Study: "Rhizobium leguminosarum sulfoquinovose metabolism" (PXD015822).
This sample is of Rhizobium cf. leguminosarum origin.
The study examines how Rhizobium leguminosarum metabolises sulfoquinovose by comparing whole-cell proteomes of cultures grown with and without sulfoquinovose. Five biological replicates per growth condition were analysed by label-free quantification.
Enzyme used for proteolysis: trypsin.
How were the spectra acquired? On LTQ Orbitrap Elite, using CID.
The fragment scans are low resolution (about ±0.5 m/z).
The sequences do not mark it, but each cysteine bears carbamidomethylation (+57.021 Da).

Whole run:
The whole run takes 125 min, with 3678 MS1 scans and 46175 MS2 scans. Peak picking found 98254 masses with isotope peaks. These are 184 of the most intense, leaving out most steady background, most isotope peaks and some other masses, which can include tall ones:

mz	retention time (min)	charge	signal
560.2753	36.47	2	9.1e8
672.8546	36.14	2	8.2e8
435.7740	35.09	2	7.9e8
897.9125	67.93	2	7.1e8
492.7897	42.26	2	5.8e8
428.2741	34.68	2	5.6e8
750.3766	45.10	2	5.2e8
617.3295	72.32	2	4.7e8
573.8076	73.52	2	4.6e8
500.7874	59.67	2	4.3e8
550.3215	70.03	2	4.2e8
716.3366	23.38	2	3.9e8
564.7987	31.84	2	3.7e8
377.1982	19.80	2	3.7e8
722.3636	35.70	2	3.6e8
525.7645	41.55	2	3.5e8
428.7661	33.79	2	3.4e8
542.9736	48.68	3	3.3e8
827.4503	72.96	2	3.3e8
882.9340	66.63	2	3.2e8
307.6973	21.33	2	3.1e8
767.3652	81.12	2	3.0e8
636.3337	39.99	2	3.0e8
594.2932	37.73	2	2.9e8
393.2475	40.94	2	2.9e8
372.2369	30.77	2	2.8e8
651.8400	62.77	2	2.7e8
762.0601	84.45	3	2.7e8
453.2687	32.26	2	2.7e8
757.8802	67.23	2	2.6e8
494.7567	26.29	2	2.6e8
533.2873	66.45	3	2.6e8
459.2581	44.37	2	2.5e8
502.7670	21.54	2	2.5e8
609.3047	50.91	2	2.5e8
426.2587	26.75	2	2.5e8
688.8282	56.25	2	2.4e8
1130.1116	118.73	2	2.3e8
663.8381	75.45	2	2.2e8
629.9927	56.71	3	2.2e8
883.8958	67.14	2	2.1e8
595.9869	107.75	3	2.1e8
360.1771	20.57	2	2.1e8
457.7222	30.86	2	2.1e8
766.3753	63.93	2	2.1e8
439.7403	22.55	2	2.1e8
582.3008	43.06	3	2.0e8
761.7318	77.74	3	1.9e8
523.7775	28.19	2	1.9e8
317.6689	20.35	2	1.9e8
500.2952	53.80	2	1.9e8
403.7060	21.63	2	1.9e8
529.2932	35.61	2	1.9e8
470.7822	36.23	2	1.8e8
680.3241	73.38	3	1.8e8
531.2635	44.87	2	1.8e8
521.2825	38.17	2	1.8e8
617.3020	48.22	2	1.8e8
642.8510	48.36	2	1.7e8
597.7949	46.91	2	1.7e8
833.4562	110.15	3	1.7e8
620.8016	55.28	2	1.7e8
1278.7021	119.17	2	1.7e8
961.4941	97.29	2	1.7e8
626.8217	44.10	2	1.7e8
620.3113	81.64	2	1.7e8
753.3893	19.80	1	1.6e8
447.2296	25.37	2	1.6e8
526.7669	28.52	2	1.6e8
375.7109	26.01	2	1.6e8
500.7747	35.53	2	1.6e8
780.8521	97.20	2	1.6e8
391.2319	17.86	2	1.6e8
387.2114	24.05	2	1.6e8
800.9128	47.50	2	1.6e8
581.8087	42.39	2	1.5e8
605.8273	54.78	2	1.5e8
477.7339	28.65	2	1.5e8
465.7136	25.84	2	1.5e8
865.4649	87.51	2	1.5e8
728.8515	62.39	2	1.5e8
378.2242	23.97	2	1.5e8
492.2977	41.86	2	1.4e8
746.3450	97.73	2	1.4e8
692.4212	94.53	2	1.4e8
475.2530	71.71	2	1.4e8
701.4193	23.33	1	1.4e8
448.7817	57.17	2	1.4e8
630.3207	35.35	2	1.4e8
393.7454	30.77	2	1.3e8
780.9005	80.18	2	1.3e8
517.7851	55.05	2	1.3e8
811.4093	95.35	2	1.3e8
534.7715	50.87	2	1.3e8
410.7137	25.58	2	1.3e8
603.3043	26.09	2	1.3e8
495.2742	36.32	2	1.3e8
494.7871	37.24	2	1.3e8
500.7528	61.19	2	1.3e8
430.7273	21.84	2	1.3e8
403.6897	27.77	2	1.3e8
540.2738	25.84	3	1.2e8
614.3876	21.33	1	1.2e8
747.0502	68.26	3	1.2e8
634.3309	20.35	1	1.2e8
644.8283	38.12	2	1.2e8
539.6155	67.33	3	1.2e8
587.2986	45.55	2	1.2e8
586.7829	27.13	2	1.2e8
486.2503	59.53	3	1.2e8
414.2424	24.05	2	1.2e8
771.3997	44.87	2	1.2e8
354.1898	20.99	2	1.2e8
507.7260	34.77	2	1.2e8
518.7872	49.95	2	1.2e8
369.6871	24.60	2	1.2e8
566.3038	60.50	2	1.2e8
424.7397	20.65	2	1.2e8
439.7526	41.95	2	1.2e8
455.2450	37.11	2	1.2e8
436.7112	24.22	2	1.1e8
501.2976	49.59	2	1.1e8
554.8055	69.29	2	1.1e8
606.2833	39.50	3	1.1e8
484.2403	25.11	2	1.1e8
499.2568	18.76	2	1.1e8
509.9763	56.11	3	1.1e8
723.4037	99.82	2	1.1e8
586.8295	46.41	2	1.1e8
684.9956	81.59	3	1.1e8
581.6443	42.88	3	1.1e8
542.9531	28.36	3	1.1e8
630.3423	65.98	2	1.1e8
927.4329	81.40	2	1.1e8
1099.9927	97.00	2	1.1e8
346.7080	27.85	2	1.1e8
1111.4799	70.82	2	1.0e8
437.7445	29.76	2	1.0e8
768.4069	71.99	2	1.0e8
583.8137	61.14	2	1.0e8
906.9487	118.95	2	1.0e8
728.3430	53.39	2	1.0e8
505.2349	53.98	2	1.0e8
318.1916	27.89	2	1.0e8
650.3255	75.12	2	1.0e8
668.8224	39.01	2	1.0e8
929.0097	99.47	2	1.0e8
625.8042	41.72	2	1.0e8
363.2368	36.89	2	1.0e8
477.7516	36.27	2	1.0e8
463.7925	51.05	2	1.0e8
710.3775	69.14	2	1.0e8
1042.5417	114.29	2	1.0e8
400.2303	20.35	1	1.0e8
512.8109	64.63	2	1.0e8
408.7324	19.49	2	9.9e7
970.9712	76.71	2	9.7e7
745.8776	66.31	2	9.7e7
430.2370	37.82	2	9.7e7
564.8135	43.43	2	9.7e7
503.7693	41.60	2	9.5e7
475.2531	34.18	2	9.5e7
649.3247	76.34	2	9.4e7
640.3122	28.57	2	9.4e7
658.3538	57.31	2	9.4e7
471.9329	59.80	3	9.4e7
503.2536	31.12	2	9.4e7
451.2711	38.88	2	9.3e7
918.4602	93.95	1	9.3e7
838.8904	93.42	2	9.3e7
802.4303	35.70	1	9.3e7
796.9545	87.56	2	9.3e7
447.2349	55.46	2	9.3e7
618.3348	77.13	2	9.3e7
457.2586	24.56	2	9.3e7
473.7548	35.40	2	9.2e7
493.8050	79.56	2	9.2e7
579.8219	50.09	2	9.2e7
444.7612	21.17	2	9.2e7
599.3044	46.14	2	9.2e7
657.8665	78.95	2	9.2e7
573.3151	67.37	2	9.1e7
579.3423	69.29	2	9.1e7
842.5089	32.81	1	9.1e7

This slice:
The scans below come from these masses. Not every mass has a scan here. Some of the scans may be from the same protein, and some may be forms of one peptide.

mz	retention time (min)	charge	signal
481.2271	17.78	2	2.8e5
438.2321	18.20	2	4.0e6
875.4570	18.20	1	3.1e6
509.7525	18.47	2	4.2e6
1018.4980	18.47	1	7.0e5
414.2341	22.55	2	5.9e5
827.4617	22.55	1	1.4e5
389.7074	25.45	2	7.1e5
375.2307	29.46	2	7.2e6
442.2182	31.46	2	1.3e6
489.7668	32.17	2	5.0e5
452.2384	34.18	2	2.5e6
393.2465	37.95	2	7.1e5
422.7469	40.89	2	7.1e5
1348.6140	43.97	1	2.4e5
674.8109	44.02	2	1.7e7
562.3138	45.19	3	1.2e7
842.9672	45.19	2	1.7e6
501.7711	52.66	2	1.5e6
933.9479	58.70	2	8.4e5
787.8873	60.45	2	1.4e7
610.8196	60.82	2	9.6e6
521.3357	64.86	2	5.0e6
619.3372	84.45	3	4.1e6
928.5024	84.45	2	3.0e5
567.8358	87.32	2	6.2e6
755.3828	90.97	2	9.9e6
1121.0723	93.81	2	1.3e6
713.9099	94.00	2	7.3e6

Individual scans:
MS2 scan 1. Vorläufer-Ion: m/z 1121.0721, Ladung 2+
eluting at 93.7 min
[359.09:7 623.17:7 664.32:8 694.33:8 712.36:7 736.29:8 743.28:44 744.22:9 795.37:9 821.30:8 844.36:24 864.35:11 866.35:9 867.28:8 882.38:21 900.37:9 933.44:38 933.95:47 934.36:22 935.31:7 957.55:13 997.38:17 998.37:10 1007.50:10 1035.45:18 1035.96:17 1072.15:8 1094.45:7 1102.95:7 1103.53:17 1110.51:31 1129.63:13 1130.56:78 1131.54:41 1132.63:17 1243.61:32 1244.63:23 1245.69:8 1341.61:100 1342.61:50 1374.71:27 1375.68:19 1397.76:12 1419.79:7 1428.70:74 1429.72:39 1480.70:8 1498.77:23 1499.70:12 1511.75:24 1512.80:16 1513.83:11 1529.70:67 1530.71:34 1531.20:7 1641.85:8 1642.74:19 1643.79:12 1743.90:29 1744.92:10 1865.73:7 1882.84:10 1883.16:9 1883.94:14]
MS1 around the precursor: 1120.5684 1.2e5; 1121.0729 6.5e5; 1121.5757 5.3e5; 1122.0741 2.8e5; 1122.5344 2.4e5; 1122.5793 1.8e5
Interpretation: VGDLITLTSPDGDITPMGVSPR [very strong]
From: Multidrug ABC transporter substrate-binding protein (A4A59_27745, A0A154ICN5, Rhizobium leguminosarum)
Fragment assignments:
  359.09 y3
  623.17 y12++
  694.33 b7-H2O
  712.36 b7
  743.28 y7
  744.22 y7 isotope
  795.37 b8-H2O
  844.36 y8
  882.38 b9-H2O
  900.37 b9
  957.55 y9
  1094.45 b11-H2O
  1129.63 y11
  1341.61 y13
  1342.61 y13 isotope
  1397.76 b14
  1428.70 y14
  1429.72 y14 isotope
  1480.70 b15-H2O
  1498.77 b15
  1499.70 b15 isotope
  1511.75 y15-H2O
  1512.80 y15-H2O isotope
  1529.70 y15
  1530.71 y15 isotope
  1642.74 y16
  1643.79 y16 isotope
  1743.90 y17
  1744.92 y17 isotope
  1882.84 b19

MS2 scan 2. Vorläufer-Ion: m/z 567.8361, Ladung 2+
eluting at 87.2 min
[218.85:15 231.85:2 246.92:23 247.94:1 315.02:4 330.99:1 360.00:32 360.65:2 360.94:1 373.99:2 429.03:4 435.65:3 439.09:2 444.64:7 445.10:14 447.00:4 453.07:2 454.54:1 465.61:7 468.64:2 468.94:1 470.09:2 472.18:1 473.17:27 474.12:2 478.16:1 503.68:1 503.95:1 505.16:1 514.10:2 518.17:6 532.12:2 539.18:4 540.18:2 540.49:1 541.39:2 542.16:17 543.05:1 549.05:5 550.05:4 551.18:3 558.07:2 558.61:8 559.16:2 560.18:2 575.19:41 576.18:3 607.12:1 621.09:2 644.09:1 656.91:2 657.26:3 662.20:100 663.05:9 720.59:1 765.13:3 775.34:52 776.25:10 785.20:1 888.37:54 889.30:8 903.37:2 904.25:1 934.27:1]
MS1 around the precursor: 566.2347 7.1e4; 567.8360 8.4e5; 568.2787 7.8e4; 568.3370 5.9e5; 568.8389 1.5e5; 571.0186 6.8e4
Interpretation: VFLISPFVGR [very strong]
From: Transaldolase (tal, B5ZQY2, Rhizobium leguminosarum)
Fragment assignments:
  246.92 b2
  360.00 b3
  435.65 y8-H2O++
  444.64 y8++
  473.17 b4
  474.12 b4 isotope
  518.17 y9++
  532.12 a5
  542.16 b5-H2O
  543.05 b5-H2O isotope
  558.61 precursor-H2O++
  560.18 b5
  575.19 y5
  576.18 y5 isotope
  657.26 b6
  662.20 y6
  663.05 y6 isotope
  775.34 y7
  776.25 y7 isotope
  888.37 y8
  889.30 y8 isotope
  903.37 b8
  904.25 b8 isotope

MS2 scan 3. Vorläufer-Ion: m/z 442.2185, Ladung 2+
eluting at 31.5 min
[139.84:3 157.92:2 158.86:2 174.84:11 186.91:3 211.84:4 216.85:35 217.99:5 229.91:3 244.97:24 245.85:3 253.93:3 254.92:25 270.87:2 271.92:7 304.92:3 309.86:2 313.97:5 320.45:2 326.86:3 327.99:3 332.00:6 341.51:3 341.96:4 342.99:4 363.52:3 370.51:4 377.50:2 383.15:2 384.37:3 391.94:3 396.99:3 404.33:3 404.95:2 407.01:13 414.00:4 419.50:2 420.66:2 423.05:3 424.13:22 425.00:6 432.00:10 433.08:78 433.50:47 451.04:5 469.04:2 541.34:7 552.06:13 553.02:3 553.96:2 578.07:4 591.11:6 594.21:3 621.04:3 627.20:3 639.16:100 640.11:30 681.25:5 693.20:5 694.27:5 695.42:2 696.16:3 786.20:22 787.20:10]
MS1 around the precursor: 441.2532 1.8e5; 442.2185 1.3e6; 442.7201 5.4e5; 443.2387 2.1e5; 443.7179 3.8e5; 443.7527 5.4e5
Interpretation: PFSTFER [strong]
From: Multidrug ABC transporter substrate-binding protein (A4A59_27745, A0A154ICN5, Rhizobium leguminosarum)
Fragment assignments:
  157.92 y1-NH3
  174.84 y1
  216.85 a2
  244.97 b2
  313.97 b3-H2O
  332.00 b3
  433.50 precursor-H2O++
  451.04 y3
  552.06 y4
  553.02 y4 isotope
  639.16 y5
  640.11 y5 isotope
  786.20 y6
  787.20 y6 isotope

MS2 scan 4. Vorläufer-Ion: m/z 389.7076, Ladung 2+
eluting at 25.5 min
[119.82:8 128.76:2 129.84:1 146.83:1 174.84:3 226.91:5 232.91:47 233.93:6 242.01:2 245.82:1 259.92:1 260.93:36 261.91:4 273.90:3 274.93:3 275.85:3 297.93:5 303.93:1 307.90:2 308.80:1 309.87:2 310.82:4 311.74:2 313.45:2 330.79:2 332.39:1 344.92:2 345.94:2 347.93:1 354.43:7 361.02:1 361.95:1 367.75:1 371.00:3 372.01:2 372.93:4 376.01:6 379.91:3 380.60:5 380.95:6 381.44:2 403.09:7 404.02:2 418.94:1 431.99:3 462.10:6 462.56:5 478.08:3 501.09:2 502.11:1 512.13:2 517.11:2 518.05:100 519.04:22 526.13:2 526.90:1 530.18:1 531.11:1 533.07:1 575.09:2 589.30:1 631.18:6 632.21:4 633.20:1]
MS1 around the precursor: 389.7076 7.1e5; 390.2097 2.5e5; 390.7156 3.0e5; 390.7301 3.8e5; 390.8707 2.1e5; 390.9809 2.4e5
Interpretation: FLDGAAGK [moderate]
From: Uncharacterized protein (EHI47_38010, A0A444HHT8, Rhizobium leguminosarum), if the peptide is right
Fragment assignments:
  232.91 a2
  260.93 b2
  376.01 b3
  403.09 y5
  404.02 y5 isotope
  518.05 y6
  519.04 y6 isotope
  631.18 y7
  632.21 b7
  633.20 b7 isotope

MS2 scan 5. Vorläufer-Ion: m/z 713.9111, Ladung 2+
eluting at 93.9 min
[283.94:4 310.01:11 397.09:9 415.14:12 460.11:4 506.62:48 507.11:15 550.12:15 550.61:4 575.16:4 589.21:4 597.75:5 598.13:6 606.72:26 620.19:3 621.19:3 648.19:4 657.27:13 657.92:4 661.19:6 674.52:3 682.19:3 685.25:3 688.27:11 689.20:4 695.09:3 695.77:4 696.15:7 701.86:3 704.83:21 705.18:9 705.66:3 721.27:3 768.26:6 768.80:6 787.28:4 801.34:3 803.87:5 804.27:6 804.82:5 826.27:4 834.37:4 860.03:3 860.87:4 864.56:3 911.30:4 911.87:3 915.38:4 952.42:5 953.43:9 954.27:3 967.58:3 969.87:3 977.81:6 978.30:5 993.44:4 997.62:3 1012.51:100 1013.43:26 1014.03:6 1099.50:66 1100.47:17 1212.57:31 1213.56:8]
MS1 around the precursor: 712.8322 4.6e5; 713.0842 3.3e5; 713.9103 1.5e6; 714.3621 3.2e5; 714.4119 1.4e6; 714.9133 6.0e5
Interpretation: LTISPNLLDELAK [very strong]
From: Transaldolase (tal, B5ZQY2, Rhizobium leguminosarum)
Fragment assignments:
  310.01 b3-H2O
  397.09 b4-H2O
  415.14 b4
  460.11 y4
  506.62 y9++
  550.12 y10++
  575.16 y5
  606.72 y11++
  657.27 y12++
  688.27 y6
  689.20 y6 isotope
  704.83 precursor-H2O++
  721.27 b7-H2O
  801.34 y7
  834.37 b8-H2O
  915.38 y8
  967.58 b9
  1012.51 y9
  1013.43 y9 isotope
  1099.50 y10
  1100.47 y10 isotope
  1212.57 y11
  1213.56 y11 isotope

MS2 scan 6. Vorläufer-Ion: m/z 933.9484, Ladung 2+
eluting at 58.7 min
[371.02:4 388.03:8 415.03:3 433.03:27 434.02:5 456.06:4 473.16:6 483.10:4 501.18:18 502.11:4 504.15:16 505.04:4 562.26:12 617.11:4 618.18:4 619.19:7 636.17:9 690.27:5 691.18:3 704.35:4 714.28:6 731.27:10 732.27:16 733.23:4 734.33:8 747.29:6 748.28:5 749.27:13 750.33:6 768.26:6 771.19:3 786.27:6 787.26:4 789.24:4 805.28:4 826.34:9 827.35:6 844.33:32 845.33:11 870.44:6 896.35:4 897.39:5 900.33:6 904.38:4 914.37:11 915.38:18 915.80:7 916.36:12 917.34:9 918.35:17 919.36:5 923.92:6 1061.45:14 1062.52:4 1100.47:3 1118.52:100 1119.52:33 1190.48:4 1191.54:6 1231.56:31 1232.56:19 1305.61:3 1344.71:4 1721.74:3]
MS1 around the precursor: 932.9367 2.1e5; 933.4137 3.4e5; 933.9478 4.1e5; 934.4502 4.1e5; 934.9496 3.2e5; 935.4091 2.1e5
Interpretation: FTCNLIGEPTGDSSAGIK [strong]
From: Uncharacterized protein (EHI47_38010, A0A444HHT8, Rhizobium leguminosarum)
Fragment assignments:
  388.03 y4
  562.26 y6
  619.19 b5-NH3
  636.17 b5
  731.27 b6-H2O
  732.27 b6-NH3
  733.23 b6-NH3 isotope
  734.33 y8
  749.27 b6
  750.33 b6 isotope
  789.24 b7-NH3
  914.37 y10-H2O
  915.38 y10-NH3
  918.35 b8-NH3
  919.36 b8-NH3 isotope
  1061.45 y11
  1062.52 y11 isotope
  1100.47 y12-H2O
  1118.52 y12
  1119.52 y12 isotope
  1190.48 b11
  1231.56 y13
  1232.56 y13 isotope
  1305.61 b12
  1344.71 y14

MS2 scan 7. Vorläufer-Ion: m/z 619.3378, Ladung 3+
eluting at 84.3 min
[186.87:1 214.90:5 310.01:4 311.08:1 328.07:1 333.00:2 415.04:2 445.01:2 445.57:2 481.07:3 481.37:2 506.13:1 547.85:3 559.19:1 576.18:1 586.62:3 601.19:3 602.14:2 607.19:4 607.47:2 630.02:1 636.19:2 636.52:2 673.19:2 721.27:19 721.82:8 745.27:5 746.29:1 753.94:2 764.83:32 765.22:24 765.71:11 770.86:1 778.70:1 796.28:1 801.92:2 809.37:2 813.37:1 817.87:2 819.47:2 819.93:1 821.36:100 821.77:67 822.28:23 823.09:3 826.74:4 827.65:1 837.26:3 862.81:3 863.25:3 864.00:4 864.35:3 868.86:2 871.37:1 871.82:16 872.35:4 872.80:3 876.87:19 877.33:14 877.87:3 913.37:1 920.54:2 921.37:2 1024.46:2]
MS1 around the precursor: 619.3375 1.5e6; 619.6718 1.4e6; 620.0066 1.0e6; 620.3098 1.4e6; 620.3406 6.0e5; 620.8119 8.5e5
Against scan 5, the neutral mass is about 429.18 Da heavier. Shifted by that mass, divided by the ion's charge: scan 5's y10++ to 764.83 (y14++ here), y11++ to 821.36 (y15++ here), y12++ to 871.82 (y16++ here).
Interpretation: LTISPNLLDELAKDEGK [very strong]
From: Transaldolase (tal, B5ZQY2, Rhizobium leguminosarum)
Fragment assignments:
  333.00 y3
  721.82 y13++
  764.83 y14++
  821.36 y15++
  871.82 y16++

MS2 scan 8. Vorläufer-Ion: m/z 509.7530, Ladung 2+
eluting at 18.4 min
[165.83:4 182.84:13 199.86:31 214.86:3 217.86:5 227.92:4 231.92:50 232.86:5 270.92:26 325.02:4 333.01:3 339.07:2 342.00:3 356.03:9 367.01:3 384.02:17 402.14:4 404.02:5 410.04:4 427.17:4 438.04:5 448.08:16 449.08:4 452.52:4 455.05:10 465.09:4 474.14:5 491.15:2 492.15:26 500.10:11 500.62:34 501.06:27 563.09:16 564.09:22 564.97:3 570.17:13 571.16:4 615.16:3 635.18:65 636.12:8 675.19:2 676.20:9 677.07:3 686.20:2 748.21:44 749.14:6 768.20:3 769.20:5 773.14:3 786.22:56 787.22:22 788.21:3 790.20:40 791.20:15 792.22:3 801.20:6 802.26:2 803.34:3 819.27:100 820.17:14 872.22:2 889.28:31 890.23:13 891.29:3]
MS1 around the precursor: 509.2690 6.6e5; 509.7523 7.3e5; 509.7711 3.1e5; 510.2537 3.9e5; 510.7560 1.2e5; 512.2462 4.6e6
Interpretation: AQAIACADAK [very strong]
From: Transaldolase (tal, B5ZQY2, Rhizobium leguminosarum)
Fragment assignments:
  182.84 b2-NH3
  199.86 b2
  217.86 y2
  270.92 b3
  333.01 y3
  356.03 a4
  367.01 b4-NH3
  384.02 b4
  404.02 y4
  410.04 y8++
  438.04 b5-NH3
  455.05 b5
  474.14 y9++
  500.62 precursor-H2O++
  564.09 y5
  564.97 y5 isotope
  615.16 b6
  635.18 y6
  636.12 y6 isotope
  686.20 b7
  748.21 y7
  749.14 y7 isotope
  819.27 y8
  820.17 y8 isotope
  872.22 b9

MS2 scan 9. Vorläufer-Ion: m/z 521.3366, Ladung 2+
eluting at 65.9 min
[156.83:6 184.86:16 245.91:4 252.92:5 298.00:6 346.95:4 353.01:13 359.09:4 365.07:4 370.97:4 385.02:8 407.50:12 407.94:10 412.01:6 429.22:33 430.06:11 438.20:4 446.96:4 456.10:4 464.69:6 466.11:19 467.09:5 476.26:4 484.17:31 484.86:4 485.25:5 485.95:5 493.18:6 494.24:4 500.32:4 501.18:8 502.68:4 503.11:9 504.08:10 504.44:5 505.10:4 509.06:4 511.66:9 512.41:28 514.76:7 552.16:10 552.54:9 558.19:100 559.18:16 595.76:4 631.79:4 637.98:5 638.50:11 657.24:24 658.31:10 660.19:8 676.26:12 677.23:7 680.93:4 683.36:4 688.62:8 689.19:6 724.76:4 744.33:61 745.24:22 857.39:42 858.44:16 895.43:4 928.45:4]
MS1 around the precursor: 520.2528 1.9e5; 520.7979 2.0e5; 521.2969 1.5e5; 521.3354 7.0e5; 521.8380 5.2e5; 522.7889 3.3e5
Interpretation: LAISVGAALVK [very strong]
From: Transaldolase (tal, B5ZQY2, Rhizobium leguminosarum)
Fragment assignments:
  184.86 b2
  245.91 y2
  298.00 b3
  359.09 y3
  385.02 b4
  429.22 y9++
  464.69 y10++
  466.11 b5-H2O
  467.09 b5-H2O isotope
  484.17 b5
  501.18 y5
  512.41 precursor-H2O++
  558.19 y6
  559.18 y6 isotope
  657.24 y7
  658.31 y7 isotope
  683.36 b8
  744.33 y8
  745.24 y8 isotope
  857.39 y9
  858.44 y9 isotope
  895.43 b10
  928.45 y10

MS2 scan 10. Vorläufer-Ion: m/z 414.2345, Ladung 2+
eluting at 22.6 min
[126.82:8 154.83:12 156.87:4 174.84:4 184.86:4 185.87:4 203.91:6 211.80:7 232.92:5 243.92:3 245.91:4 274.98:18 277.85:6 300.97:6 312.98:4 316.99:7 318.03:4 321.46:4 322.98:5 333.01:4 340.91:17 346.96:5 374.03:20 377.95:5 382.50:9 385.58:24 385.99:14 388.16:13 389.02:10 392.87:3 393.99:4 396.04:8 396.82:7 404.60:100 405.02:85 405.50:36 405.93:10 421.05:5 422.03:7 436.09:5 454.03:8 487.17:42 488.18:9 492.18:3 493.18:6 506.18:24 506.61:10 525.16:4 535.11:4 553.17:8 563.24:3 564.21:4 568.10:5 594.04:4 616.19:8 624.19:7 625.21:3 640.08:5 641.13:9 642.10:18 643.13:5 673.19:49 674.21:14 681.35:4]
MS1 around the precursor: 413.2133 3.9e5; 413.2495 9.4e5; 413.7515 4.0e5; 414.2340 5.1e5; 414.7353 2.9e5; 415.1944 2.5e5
Interpretation: GPGEIVAGK [very strong]
From: Uncharacterized protein (EHI47_38010, A0A444HHT8, Rhizobium leguminosarum)
Fragment assignments:
  126.82 a2
  154.83 b2
  203.91 y2
  274.98 y3
  312.98 a4
  322.98 b4-H2O
  340.91 b4
  374.03 y4
  385.58 y8++
  405.02 precursor-H2O++
  436.09 b5-H2O
  454.03 b5
  487.17 y5
  488.18 y5 isotope
  525.16 a6
  535.11 b6-H2O
  553.17 b6
  616.19 y6
  624.19 b7
  625.21 b7 isotope
  673.19 y7
  674.21 y7 isotope

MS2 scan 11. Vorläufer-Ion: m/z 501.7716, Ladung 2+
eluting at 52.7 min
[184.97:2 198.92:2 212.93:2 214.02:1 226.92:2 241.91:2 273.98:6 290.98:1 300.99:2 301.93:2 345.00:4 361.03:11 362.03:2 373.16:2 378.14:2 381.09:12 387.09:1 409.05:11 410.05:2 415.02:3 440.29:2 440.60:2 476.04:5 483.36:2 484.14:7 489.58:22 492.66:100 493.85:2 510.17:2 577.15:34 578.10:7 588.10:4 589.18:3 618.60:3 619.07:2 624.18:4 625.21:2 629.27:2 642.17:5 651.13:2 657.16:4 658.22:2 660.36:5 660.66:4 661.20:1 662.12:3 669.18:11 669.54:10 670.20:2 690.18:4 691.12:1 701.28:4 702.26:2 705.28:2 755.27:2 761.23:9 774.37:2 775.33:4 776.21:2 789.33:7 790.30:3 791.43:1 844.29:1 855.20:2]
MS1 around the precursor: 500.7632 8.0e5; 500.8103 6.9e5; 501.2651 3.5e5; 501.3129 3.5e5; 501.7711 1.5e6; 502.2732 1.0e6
Interpretation: QIAITDWR [weak]
From: Multidrug ABC transporter substrate-binding protein (A4A59_27745, A0A154ICN5, Rhizobium leguminosarum), if the peptide is right
Fragment assignments:
  241.91 b2
  361.03 y2
  362.03 y2 isotope
  381.09 y6++
  409.05 b4-NH3
  410.05 b4-NH3 isotope
  476.04 y3
  492.66 precursor-H2O++
  510.17 b5-NH3
  577.15 y4
  578.10 y4 isotope
  624.18 b6-H2O
  642.17 b6
  690.18 y5
  691.12 y5 isotope
  761.23 y6

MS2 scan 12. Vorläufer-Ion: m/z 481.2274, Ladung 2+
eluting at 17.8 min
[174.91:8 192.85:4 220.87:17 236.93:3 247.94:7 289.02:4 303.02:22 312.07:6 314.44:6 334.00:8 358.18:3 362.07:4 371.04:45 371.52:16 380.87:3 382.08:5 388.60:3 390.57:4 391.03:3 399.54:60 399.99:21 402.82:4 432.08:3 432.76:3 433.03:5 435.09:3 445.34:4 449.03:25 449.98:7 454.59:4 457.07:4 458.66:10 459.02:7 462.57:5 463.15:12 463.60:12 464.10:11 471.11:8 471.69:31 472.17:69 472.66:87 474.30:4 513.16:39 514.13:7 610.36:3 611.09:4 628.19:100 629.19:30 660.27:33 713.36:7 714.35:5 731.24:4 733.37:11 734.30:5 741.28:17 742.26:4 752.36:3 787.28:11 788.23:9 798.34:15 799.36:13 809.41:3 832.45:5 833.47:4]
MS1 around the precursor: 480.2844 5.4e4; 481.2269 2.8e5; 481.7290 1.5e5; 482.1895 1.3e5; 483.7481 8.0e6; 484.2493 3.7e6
Interpretation: YGIDNSHR [very strong]
From: DNA polymerase III subunit epsilon (dnaQ, A0A8G2MRC4, Rhizobium leguminosarum)
Fragment assignments:
  174.91 y1
  220.87 b2
  312.07 y2
  334.00 b3
  371.04 y6++
  382.08 y3-NH3
  399.54 y7++
  449.03 b4
  449.98 b4 isotope
  472.17 precursor-H2O++
  513.16 y4
  514.13 y4 isotope
  628.19 y5
  629.19 y5 isotope
  741.28 y6
  742.26 y6 isotope
  787.28 b7
  798.34 y7

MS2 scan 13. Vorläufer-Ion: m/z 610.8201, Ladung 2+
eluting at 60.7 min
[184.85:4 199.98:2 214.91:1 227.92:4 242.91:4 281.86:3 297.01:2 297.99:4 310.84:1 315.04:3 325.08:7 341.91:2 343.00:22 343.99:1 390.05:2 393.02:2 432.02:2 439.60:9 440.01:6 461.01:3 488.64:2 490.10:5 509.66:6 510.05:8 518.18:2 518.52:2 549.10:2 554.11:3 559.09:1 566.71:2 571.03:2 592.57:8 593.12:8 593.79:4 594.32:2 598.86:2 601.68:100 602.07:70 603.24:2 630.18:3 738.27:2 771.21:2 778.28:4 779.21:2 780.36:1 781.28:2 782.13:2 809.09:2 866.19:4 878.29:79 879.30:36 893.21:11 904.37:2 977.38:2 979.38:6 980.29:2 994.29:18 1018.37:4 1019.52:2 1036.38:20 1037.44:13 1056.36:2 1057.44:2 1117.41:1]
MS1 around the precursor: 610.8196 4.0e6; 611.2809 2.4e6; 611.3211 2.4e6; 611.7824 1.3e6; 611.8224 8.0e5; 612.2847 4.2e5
Interpretation: ALGTPMFADAVK [very strong]
From: a variant or close relative of Transaldolase (tal, B5ZQY2, Rhizobium leguminosarum)
Fragment assignments:
  184.85 b2
  227.92 y2-H2O
  315.04 a4
  325.08 b4-H2O
  343.00 b4
  439.60 y8++
  440.01 b5
  490.10 y9++
  518.52 y10++
  554.11 b6-NH3
  601.68 precursor-H2O++
  878.29 y8
  879.30 y8 isotope
  979.38 y9
  980.29 y9 isotope
  1018.37 y10-H2O
  1019.52 y10-H2O isotope
  1036.38 y10
  1037.44 y10 isotope
  1056.36 b11-H2O
  1057.44 b11-H2O isotope

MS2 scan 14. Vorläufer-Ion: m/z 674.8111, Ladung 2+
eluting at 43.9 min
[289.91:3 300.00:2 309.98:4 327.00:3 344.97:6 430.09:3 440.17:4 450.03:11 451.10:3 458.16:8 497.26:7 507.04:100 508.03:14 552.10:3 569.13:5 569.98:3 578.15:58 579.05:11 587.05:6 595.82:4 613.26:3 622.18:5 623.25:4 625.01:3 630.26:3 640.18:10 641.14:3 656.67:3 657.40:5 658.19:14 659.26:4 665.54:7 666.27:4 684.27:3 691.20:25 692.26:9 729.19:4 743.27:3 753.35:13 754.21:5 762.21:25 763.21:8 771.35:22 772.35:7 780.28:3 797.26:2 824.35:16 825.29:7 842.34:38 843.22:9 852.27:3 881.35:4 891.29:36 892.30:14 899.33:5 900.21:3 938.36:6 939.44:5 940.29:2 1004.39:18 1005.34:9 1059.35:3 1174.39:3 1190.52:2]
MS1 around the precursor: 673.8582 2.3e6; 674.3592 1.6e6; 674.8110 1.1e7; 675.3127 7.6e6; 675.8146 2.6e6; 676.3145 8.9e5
Interpretation: SAGEIEALAGCDR [very strong]
From: Transaldolase (tal, B5ZQY2, Rhizobium leguminosarum)
Fragment assignments:
  289.91 y2
  327.00 b4-H2O
  344.97 b4
  430.09 a5
  440.17 b5-H2O
  450.03 y3
  451.10 y3 isotope
  458.16 b5
  507.04 y4
  508.03 y4 isotope
  569.13 b6-H2O
  569.98 b6-H2O isotope
  578.15 y5
  579.05 y5 isotope
  595.82 y11++
  640.18 b7-H2O
  641.14 b7-H2O isotope
  658.19 b7
  659.26 b7 isotope
  691.20 y6
  692.26 y6 isotope
  743.27 a8
  753.35 b8-H2O
  754.21 b8-H2O isotope
  762.21 y7
  763.21 y7 isotope
  771.35 b8
  772.35 b8 isotope
  824.35 b9-H2O
  825.29 b9-H2O isotope
  842.34 b9
  843.22 b9 isotope
  881.35 b10-H2O
  891.29 y8
  892.30 y8 isotope
  899.33 b10
  900.21 b10 isotope
  1004.39 y9
  1005.34 y9 isotope
  1059.35 b11
  1174.39 b12
  1190.52 y11

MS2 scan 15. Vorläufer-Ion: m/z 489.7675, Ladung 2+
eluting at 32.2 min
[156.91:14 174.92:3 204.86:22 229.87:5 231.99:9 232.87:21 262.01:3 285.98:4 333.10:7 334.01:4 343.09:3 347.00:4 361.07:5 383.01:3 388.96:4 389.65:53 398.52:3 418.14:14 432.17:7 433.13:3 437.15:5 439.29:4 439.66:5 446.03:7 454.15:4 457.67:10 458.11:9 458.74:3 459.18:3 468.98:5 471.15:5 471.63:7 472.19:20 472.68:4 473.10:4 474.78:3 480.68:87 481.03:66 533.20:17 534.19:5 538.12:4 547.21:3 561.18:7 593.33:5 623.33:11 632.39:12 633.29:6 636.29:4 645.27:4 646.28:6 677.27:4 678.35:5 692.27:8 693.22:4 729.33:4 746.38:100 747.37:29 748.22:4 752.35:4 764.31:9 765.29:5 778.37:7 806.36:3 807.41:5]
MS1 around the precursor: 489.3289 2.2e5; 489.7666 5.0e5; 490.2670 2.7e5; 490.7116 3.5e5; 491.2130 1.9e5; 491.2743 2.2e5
Interpretation: TMNVTVSVK [very strong]
From: Uncharacterized protein (EHI47_38010, A0A444HHT8, Rhizobium leguminosarum)
Fragment assignments:
  204.86 a2
  232.87 b2
  333.10 y3
  347.00 b3
  418.14 a4
  432.17 y4
  446.03 b4
  480.68 precursor-H2O++
  533.20 y5
  534.19 y5 isotope
  547.21 b5
  632.39 y6
  633.29 y6 isotope
  646.28 b6
  729.33 y7-NH3
  746.38 y7
  747.37 y7 isotope

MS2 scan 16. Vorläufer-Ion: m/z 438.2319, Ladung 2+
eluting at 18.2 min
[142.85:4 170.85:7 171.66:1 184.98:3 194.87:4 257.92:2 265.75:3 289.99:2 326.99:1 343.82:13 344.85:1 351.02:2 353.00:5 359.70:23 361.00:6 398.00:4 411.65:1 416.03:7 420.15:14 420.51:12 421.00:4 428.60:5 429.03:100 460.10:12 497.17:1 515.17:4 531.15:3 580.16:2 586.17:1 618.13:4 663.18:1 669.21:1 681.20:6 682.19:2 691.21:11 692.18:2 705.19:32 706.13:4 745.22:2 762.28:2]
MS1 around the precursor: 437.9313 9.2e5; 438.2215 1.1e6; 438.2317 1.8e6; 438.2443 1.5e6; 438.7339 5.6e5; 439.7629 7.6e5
Interpretation: AVSSAVADR [very strong]
From: Transaldolase (tal, B5ZQY2, Rhizobium leguminosarum)
Fragment assignments:
  142.85 a2
  170.85 b2
  289.99 y2
  353.00 y7++
  361.00 y3
  398.00 b5-H2O
  416.03 b5
  429.03 precursor-H2O++
  460.10 y4
  515.17 b6
  531.15 y5
  586.17 b7
  618.13 y6
  705.19 y7
  706.13 y7 isotope

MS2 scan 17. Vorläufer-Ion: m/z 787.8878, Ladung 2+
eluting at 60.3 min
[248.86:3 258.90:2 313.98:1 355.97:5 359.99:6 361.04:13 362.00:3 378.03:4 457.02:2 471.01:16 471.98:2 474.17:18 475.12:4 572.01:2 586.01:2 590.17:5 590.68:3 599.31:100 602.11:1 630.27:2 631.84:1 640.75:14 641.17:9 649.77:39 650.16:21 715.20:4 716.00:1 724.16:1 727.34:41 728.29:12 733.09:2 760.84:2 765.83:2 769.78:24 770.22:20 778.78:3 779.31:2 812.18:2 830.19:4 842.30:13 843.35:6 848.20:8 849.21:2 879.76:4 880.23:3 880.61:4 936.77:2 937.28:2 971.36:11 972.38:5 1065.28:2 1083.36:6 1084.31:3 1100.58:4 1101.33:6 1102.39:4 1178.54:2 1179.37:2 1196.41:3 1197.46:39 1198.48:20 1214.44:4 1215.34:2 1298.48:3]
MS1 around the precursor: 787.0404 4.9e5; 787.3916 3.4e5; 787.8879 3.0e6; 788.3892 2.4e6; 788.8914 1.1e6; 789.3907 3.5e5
Interpretation: EFTPEEDPGVISVR [very strong]
From: a variant or close relative of Transaldolase (tal, B5ZQY2, Rhizobium leguminosarum)
Fragment assignments:
  248.86 a2
  258.90 b2-H2O
  359.99 b3-H2O
  361.04 y3
  362.00 y3 isotope
  378.03 b3
  474.17 y4
  475.12 b4
  586.01 b5-H2O
  590.17 y11-H2O++
  599.31 y11++
  630.27 y6
  640.75 y12-H2O++
  649.77 y12++
  715.20 b6-H2O
  716.00 b6-H2O isotope
  727.34 y7
  728.29 y7 isotope
  733.09 b6
  778.78 precursor-H2O++
  830.19 b7-H2O
  842.30 y8
  843.35 y8 isotope
  848.20 b7
  849.21 b7 isotope
  971.36 y9
  972.38 y9 isotope
  1100.58 y10
  1101.33 b10
  1102.39 b10 isotope
  1196.41 b11-H2O
  1197.46 y11
  1198.48 y11 isotope
  1214.44 b11
  1215.34 b11 isotope
  1298.48 y12

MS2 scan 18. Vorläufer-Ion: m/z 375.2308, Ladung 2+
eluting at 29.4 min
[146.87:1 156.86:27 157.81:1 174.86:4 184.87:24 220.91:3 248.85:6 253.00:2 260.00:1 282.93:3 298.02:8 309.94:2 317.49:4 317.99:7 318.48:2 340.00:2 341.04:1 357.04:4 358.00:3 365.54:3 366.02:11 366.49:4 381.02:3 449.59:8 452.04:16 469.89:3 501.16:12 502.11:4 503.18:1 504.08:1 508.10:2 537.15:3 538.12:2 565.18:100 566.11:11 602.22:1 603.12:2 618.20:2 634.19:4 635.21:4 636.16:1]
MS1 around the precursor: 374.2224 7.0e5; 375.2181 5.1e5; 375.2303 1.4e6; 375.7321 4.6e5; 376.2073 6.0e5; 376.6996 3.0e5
Interpretation: AIIAAYK [weak] or LALAAYK [weak]
Different peptides fit this precursor.
From: a variant or close relative of Transaldolase (tal, B5ZQY2, Rhizobium leguminosarum), if the peptide is right
Fragment assignments, taking the likeliest candidate:
  156.86 a2
  184.87 b2
  298.02 b3
  366.02 precursor-H2O++
  381.02 y3
  452.04 y4
  565.18 y5
  566.11 y5 isotope

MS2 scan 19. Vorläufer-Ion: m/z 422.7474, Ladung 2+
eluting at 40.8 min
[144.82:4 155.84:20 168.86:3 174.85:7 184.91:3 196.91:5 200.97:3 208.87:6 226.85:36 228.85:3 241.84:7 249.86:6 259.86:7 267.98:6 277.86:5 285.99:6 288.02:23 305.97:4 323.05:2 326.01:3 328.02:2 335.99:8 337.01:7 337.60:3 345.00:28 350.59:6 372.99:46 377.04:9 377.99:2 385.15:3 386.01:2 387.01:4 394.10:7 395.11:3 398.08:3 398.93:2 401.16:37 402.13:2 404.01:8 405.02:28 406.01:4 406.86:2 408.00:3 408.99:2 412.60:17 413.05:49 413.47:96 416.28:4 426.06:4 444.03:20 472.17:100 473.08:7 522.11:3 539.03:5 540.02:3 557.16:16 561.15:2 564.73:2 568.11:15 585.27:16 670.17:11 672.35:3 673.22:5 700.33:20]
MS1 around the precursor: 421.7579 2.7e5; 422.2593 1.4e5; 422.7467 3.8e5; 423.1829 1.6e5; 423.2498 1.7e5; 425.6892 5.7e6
Interpretation: GSDIAILR [very strong]
From: Multidrug ABC transporter substrate-binding protein (A4A59_27745, A0A154ICN5, Rhizobium leguminosarum)
Fragment assignments:
  144.82 b2
  241.84 b3-H2O
  259.86 b3
  288.02 y2
  345.00 a4
  372.99 b4
  401.16 y3
  402.13 y3 isotope
  413.47 precursor-H2O++
  426.06 b5-H2O
  444.03 b5
  472.17 y4
  473.08 y4 isotope
  539.03 b6-H2O
  557.16 b6
  585.27 y5
  670.17 b7
  700.33 y6

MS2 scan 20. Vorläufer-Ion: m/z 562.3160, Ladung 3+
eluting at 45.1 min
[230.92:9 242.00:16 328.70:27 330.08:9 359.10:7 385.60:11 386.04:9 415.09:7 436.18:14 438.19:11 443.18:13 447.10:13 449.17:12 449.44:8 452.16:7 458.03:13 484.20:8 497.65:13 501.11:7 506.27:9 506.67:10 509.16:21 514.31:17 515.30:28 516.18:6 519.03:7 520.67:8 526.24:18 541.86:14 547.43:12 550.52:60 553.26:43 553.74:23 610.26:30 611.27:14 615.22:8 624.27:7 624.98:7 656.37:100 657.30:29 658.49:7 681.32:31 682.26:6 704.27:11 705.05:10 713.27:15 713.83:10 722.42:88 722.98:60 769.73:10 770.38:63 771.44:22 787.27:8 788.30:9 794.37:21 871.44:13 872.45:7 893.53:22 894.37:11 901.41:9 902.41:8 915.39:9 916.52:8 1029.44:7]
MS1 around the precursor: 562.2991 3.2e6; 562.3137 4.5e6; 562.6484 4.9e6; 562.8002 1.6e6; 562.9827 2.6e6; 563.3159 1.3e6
Interpretation: LKPVDCTTNPSIVLK [very strong]
From: Transaldolase (tal, B5ZQY2, Rhizobium leguminosarum)
Fragment assignments:
  328.70 y6++
  359.10 y3
  385.60 y7++
  436.18 y8++
  438.19 b4
  449.17 b8-H2O++
  458.03 b8++
  506.27 b9-H2O++
  515.30 b9++
  553.26 b5
  615.22 y11-H2O++
  624.27 y11++
  656.37 y6
  657.30 y6 isotope
  704.27 b13-H2O++
  713.27 b6 or b13++
  722.42 y13++
  769.73 b14++
  770.38 y7
  771.44 y7 isotope
  871.44 y8
  872.45 y8 isotope
  915.39 b8
  1029.44 b9

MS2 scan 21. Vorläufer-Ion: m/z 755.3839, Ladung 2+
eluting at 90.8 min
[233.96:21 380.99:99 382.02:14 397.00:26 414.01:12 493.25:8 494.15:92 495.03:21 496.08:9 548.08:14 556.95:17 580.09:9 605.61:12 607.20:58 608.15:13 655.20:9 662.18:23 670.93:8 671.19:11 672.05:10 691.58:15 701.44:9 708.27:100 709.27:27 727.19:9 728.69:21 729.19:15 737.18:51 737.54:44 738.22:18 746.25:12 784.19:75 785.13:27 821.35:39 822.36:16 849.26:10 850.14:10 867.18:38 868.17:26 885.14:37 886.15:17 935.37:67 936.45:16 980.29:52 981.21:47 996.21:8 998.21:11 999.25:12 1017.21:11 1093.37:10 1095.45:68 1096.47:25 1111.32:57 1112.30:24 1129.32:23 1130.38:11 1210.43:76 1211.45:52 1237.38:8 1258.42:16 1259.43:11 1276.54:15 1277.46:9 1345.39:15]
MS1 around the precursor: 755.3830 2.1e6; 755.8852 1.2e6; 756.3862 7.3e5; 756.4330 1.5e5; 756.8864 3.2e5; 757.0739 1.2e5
Interpretation: EGIDCNLTLLFSK [very strong]
From: Transaldolase (tal, B5ZQY2, Rhizobium leguminosarum)
Fragment assignments:
  233.96 y2
  380.99 y3
  382.02 y3 isotope
  397.00 b4-H2O
  494.15 y4
  495.03 y4 isotope
  548.08 y9++
  556.95 b5-H2O
  605.61 y10++
  607.20 y5
  608.15 y5 isotope
  662.18 y11++
  708.27 y6
  709.27 y6 isotope
  746.25 precursor-H2O++
  784.19 b7-H2O
  821.35 y7
  822.36 y7 isotope
  885.14 b8-H2O
  935.37 y8
  936.45 y8 isotope
  998.21 b9-H2O
  999.25 b9-NH3
  1095.45 y9
  1096.47 y9 isotope
  1111.32 b10-H2O
  1112.30 b10-H2O isotope
  1129.32 b10
  1130.38 b10 isotope
  1210.43 y10
  1211.45 y10 isotope
  1258.42 b11-H2O
  1276.54 b11
  1277.46 b11 isotope
  1345.39 b12-H2O

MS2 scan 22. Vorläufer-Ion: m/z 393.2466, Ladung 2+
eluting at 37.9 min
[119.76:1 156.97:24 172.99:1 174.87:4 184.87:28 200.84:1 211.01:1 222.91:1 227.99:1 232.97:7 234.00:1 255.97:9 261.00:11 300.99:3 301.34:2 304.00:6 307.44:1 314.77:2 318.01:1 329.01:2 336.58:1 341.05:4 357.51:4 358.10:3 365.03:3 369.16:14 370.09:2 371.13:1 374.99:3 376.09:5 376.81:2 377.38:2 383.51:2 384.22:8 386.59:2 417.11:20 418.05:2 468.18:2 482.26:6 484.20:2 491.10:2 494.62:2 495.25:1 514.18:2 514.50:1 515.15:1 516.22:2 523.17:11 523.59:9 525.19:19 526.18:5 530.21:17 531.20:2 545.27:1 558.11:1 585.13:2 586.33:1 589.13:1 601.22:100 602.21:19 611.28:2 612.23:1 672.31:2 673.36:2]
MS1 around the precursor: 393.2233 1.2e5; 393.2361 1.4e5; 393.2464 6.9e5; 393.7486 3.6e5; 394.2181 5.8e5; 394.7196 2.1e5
Interpretation: AIALIER [weak] or IAALLER [very weak]
Fragment assignments, taking the likeliest candidate:
  156.97 a2 or y1-H2O
  174.87 y1
  184.87 b2
  255.97 b3
  300.99 y5++
  304.00 y2
  341.05 a4
  357.51 y6++
  369.16 b4
  370.09 b4 isotope
  384.22 precursor-H2O++
  417.11 y3
  418.05 y3 isotope
  482.26 b5
  530.21 y4
  531.20 y4 isotope
  601.22 y5
  602.21 y5 isotope

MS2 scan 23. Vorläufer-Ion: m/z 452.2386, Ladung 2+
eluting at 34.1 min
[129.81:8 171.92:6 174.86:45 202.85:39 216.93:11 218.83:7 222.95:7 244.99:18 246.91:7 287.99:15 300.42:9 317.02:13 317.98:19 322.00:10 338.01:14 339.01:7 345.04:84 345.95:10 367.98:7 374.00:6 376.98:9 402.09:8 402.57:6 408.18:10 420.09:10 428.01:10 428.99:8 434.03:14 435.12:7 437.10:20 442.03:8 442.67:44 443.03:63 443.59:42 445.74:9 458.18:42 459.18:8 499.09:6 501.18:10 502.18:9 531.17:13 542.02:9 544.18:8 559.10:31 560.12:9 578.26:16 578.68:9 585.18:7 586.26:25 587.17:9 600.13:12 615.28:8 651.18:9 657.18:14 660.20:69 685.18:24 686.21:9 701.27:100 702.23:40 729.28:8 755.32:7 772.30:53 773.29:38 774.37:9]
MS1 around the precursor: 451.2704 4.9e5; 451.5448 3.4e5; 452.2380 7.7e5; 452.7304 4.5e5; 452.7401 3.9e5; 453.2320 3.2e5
Interpretation: MADQLGLR [very strong]
From: Multidrug ABC transporter substrate-binding protein (A4A59_27745, A0A154ICN5, Rhizobium leguminosarum)
Fragment assignments:
  174.86 a2 or y1
  202.85 b2
  287.99 y2
  317.98 b3
  345.04 y3
  428.01 b4-H2O
  443.03 precursor-H2O++
  458.18 y4
  459.18 y4 isotope
  531.17 a5
  542.02 b5-NH3
  559.10 b5
  560.12 b5 isotope
  586.26 y5
  587.17 y5 isotope
  701.27 y6
  702.23 y6 isotope
  729.28 b7
  755.32 y7-NH3
  772.30 y7

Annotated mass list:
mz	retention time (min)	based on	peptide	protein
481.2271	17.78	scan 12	YGIDNSHR	dnaQ
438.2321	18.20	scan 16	AVSSAVADR	tal
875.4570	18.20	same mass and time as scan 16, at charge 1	AVSSAVADR	tal
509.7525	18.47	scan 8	AQAIACADAK	tal
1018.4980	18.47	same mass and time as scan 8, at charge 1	AQAIACADAK	tal
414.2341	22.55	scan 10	GPGEIVAGK	Uncharacterized protein (A0A444HHT8)
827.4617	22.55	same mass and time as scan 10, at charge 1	GPGEIVAGK	Uncharacterized protein (A0A444HHT8)
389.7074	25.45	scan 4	FLDGAAGK (uncertain)	Uncharacterized protein (A0A444HHT8), if the peptide is right
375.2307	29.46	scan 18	AIIAAYK (only a guess)	a variant or close relative of tal, if the peptide is right
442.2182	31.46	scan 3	PFSTFER	Multidrug ABC transporter substrate-binding protein (A0A154ICN5)
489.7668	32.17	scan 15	TMNVTVSVK	Uncharacterized protein (A0A444HHT8)
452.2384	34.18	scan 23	MADQLGLR	Multidrug ABC transporter substrate-binding protein (A0A154ICN5)
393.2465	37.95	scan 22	AIALIER (uncertain)	-
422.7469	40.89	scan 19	GSDIAILR	Multidrug ABC transporter substrate-binding protein (A0A154ICN5)
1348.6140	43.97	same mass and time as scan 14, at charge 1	SAGEIEALAGCDR	tal
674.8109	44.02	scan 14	SAGEIEALAGCDR	tal
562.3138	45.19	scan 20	LKPVDCTTNPSIVLK	tal
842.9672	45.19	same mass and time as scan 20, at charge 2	LKPVDCTTNPSIVLK	tal
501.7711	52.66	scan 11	QIAITDWR (uncertain)	Multidrug ABC transporter substrate-binding protein (A0A154ICN5), if the peptide is right
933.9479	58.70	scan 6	FTCNLIGEPTGDSSAGIK	Uncharacterized protein (A0A444HHT8)
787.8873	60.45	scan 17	EFTPEEDPGVISVR	a variant or close relative of tal
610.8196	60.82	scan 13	ALGTPMFADAVK	a variant or close relative of tal
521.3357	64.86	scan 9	LAISVGAALVK	tal
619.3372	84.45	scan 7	LTISPNLLDELAKDEGK	tal
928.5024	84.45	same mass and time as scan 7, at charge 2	LTISPNLLDELAKDEGK	tal
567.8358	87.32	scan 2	VFLISPFVGR	tal
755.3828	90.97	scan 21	EGIDCNLTLLFSK	tal
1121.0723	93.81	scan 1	VGDLITLTSPDGDITPMGVSPR	Multidrug ABC transporter substrate-binding protein (A0A154ICN5)
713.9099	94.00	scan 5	LTISPNLLDELAK	tal

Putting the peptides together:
- Scans 1, 3, 19 and 23: 4 peptides of Multidrug ABC transporter substrate-binding protein (A4A59_27745, A0A154ICN5, Rhizobium leguminosarum). These scans cover residues 20-26, 173-202 and 319-326 of its 434 residues. Scan 11 may belong here too.
- Scans 2, 5, 7, 8, 9, 13, 14, 16, 17, 20 and 21: 11 peptides of Transaldolase (tal, B5ZQY2, Rhizobium leguminosarum) or of its close relatives. Scan 18 may belong here too.
- Scans 6, 10 and 15: 3 peptides of Uncharacterized protein (EHI47_38010, A0A444HHT8, Rhizobium leguminosarum). These scans cover residues 46-54, 60-77 and 149-157 of its 183 residues. Scan 4 may belong here too.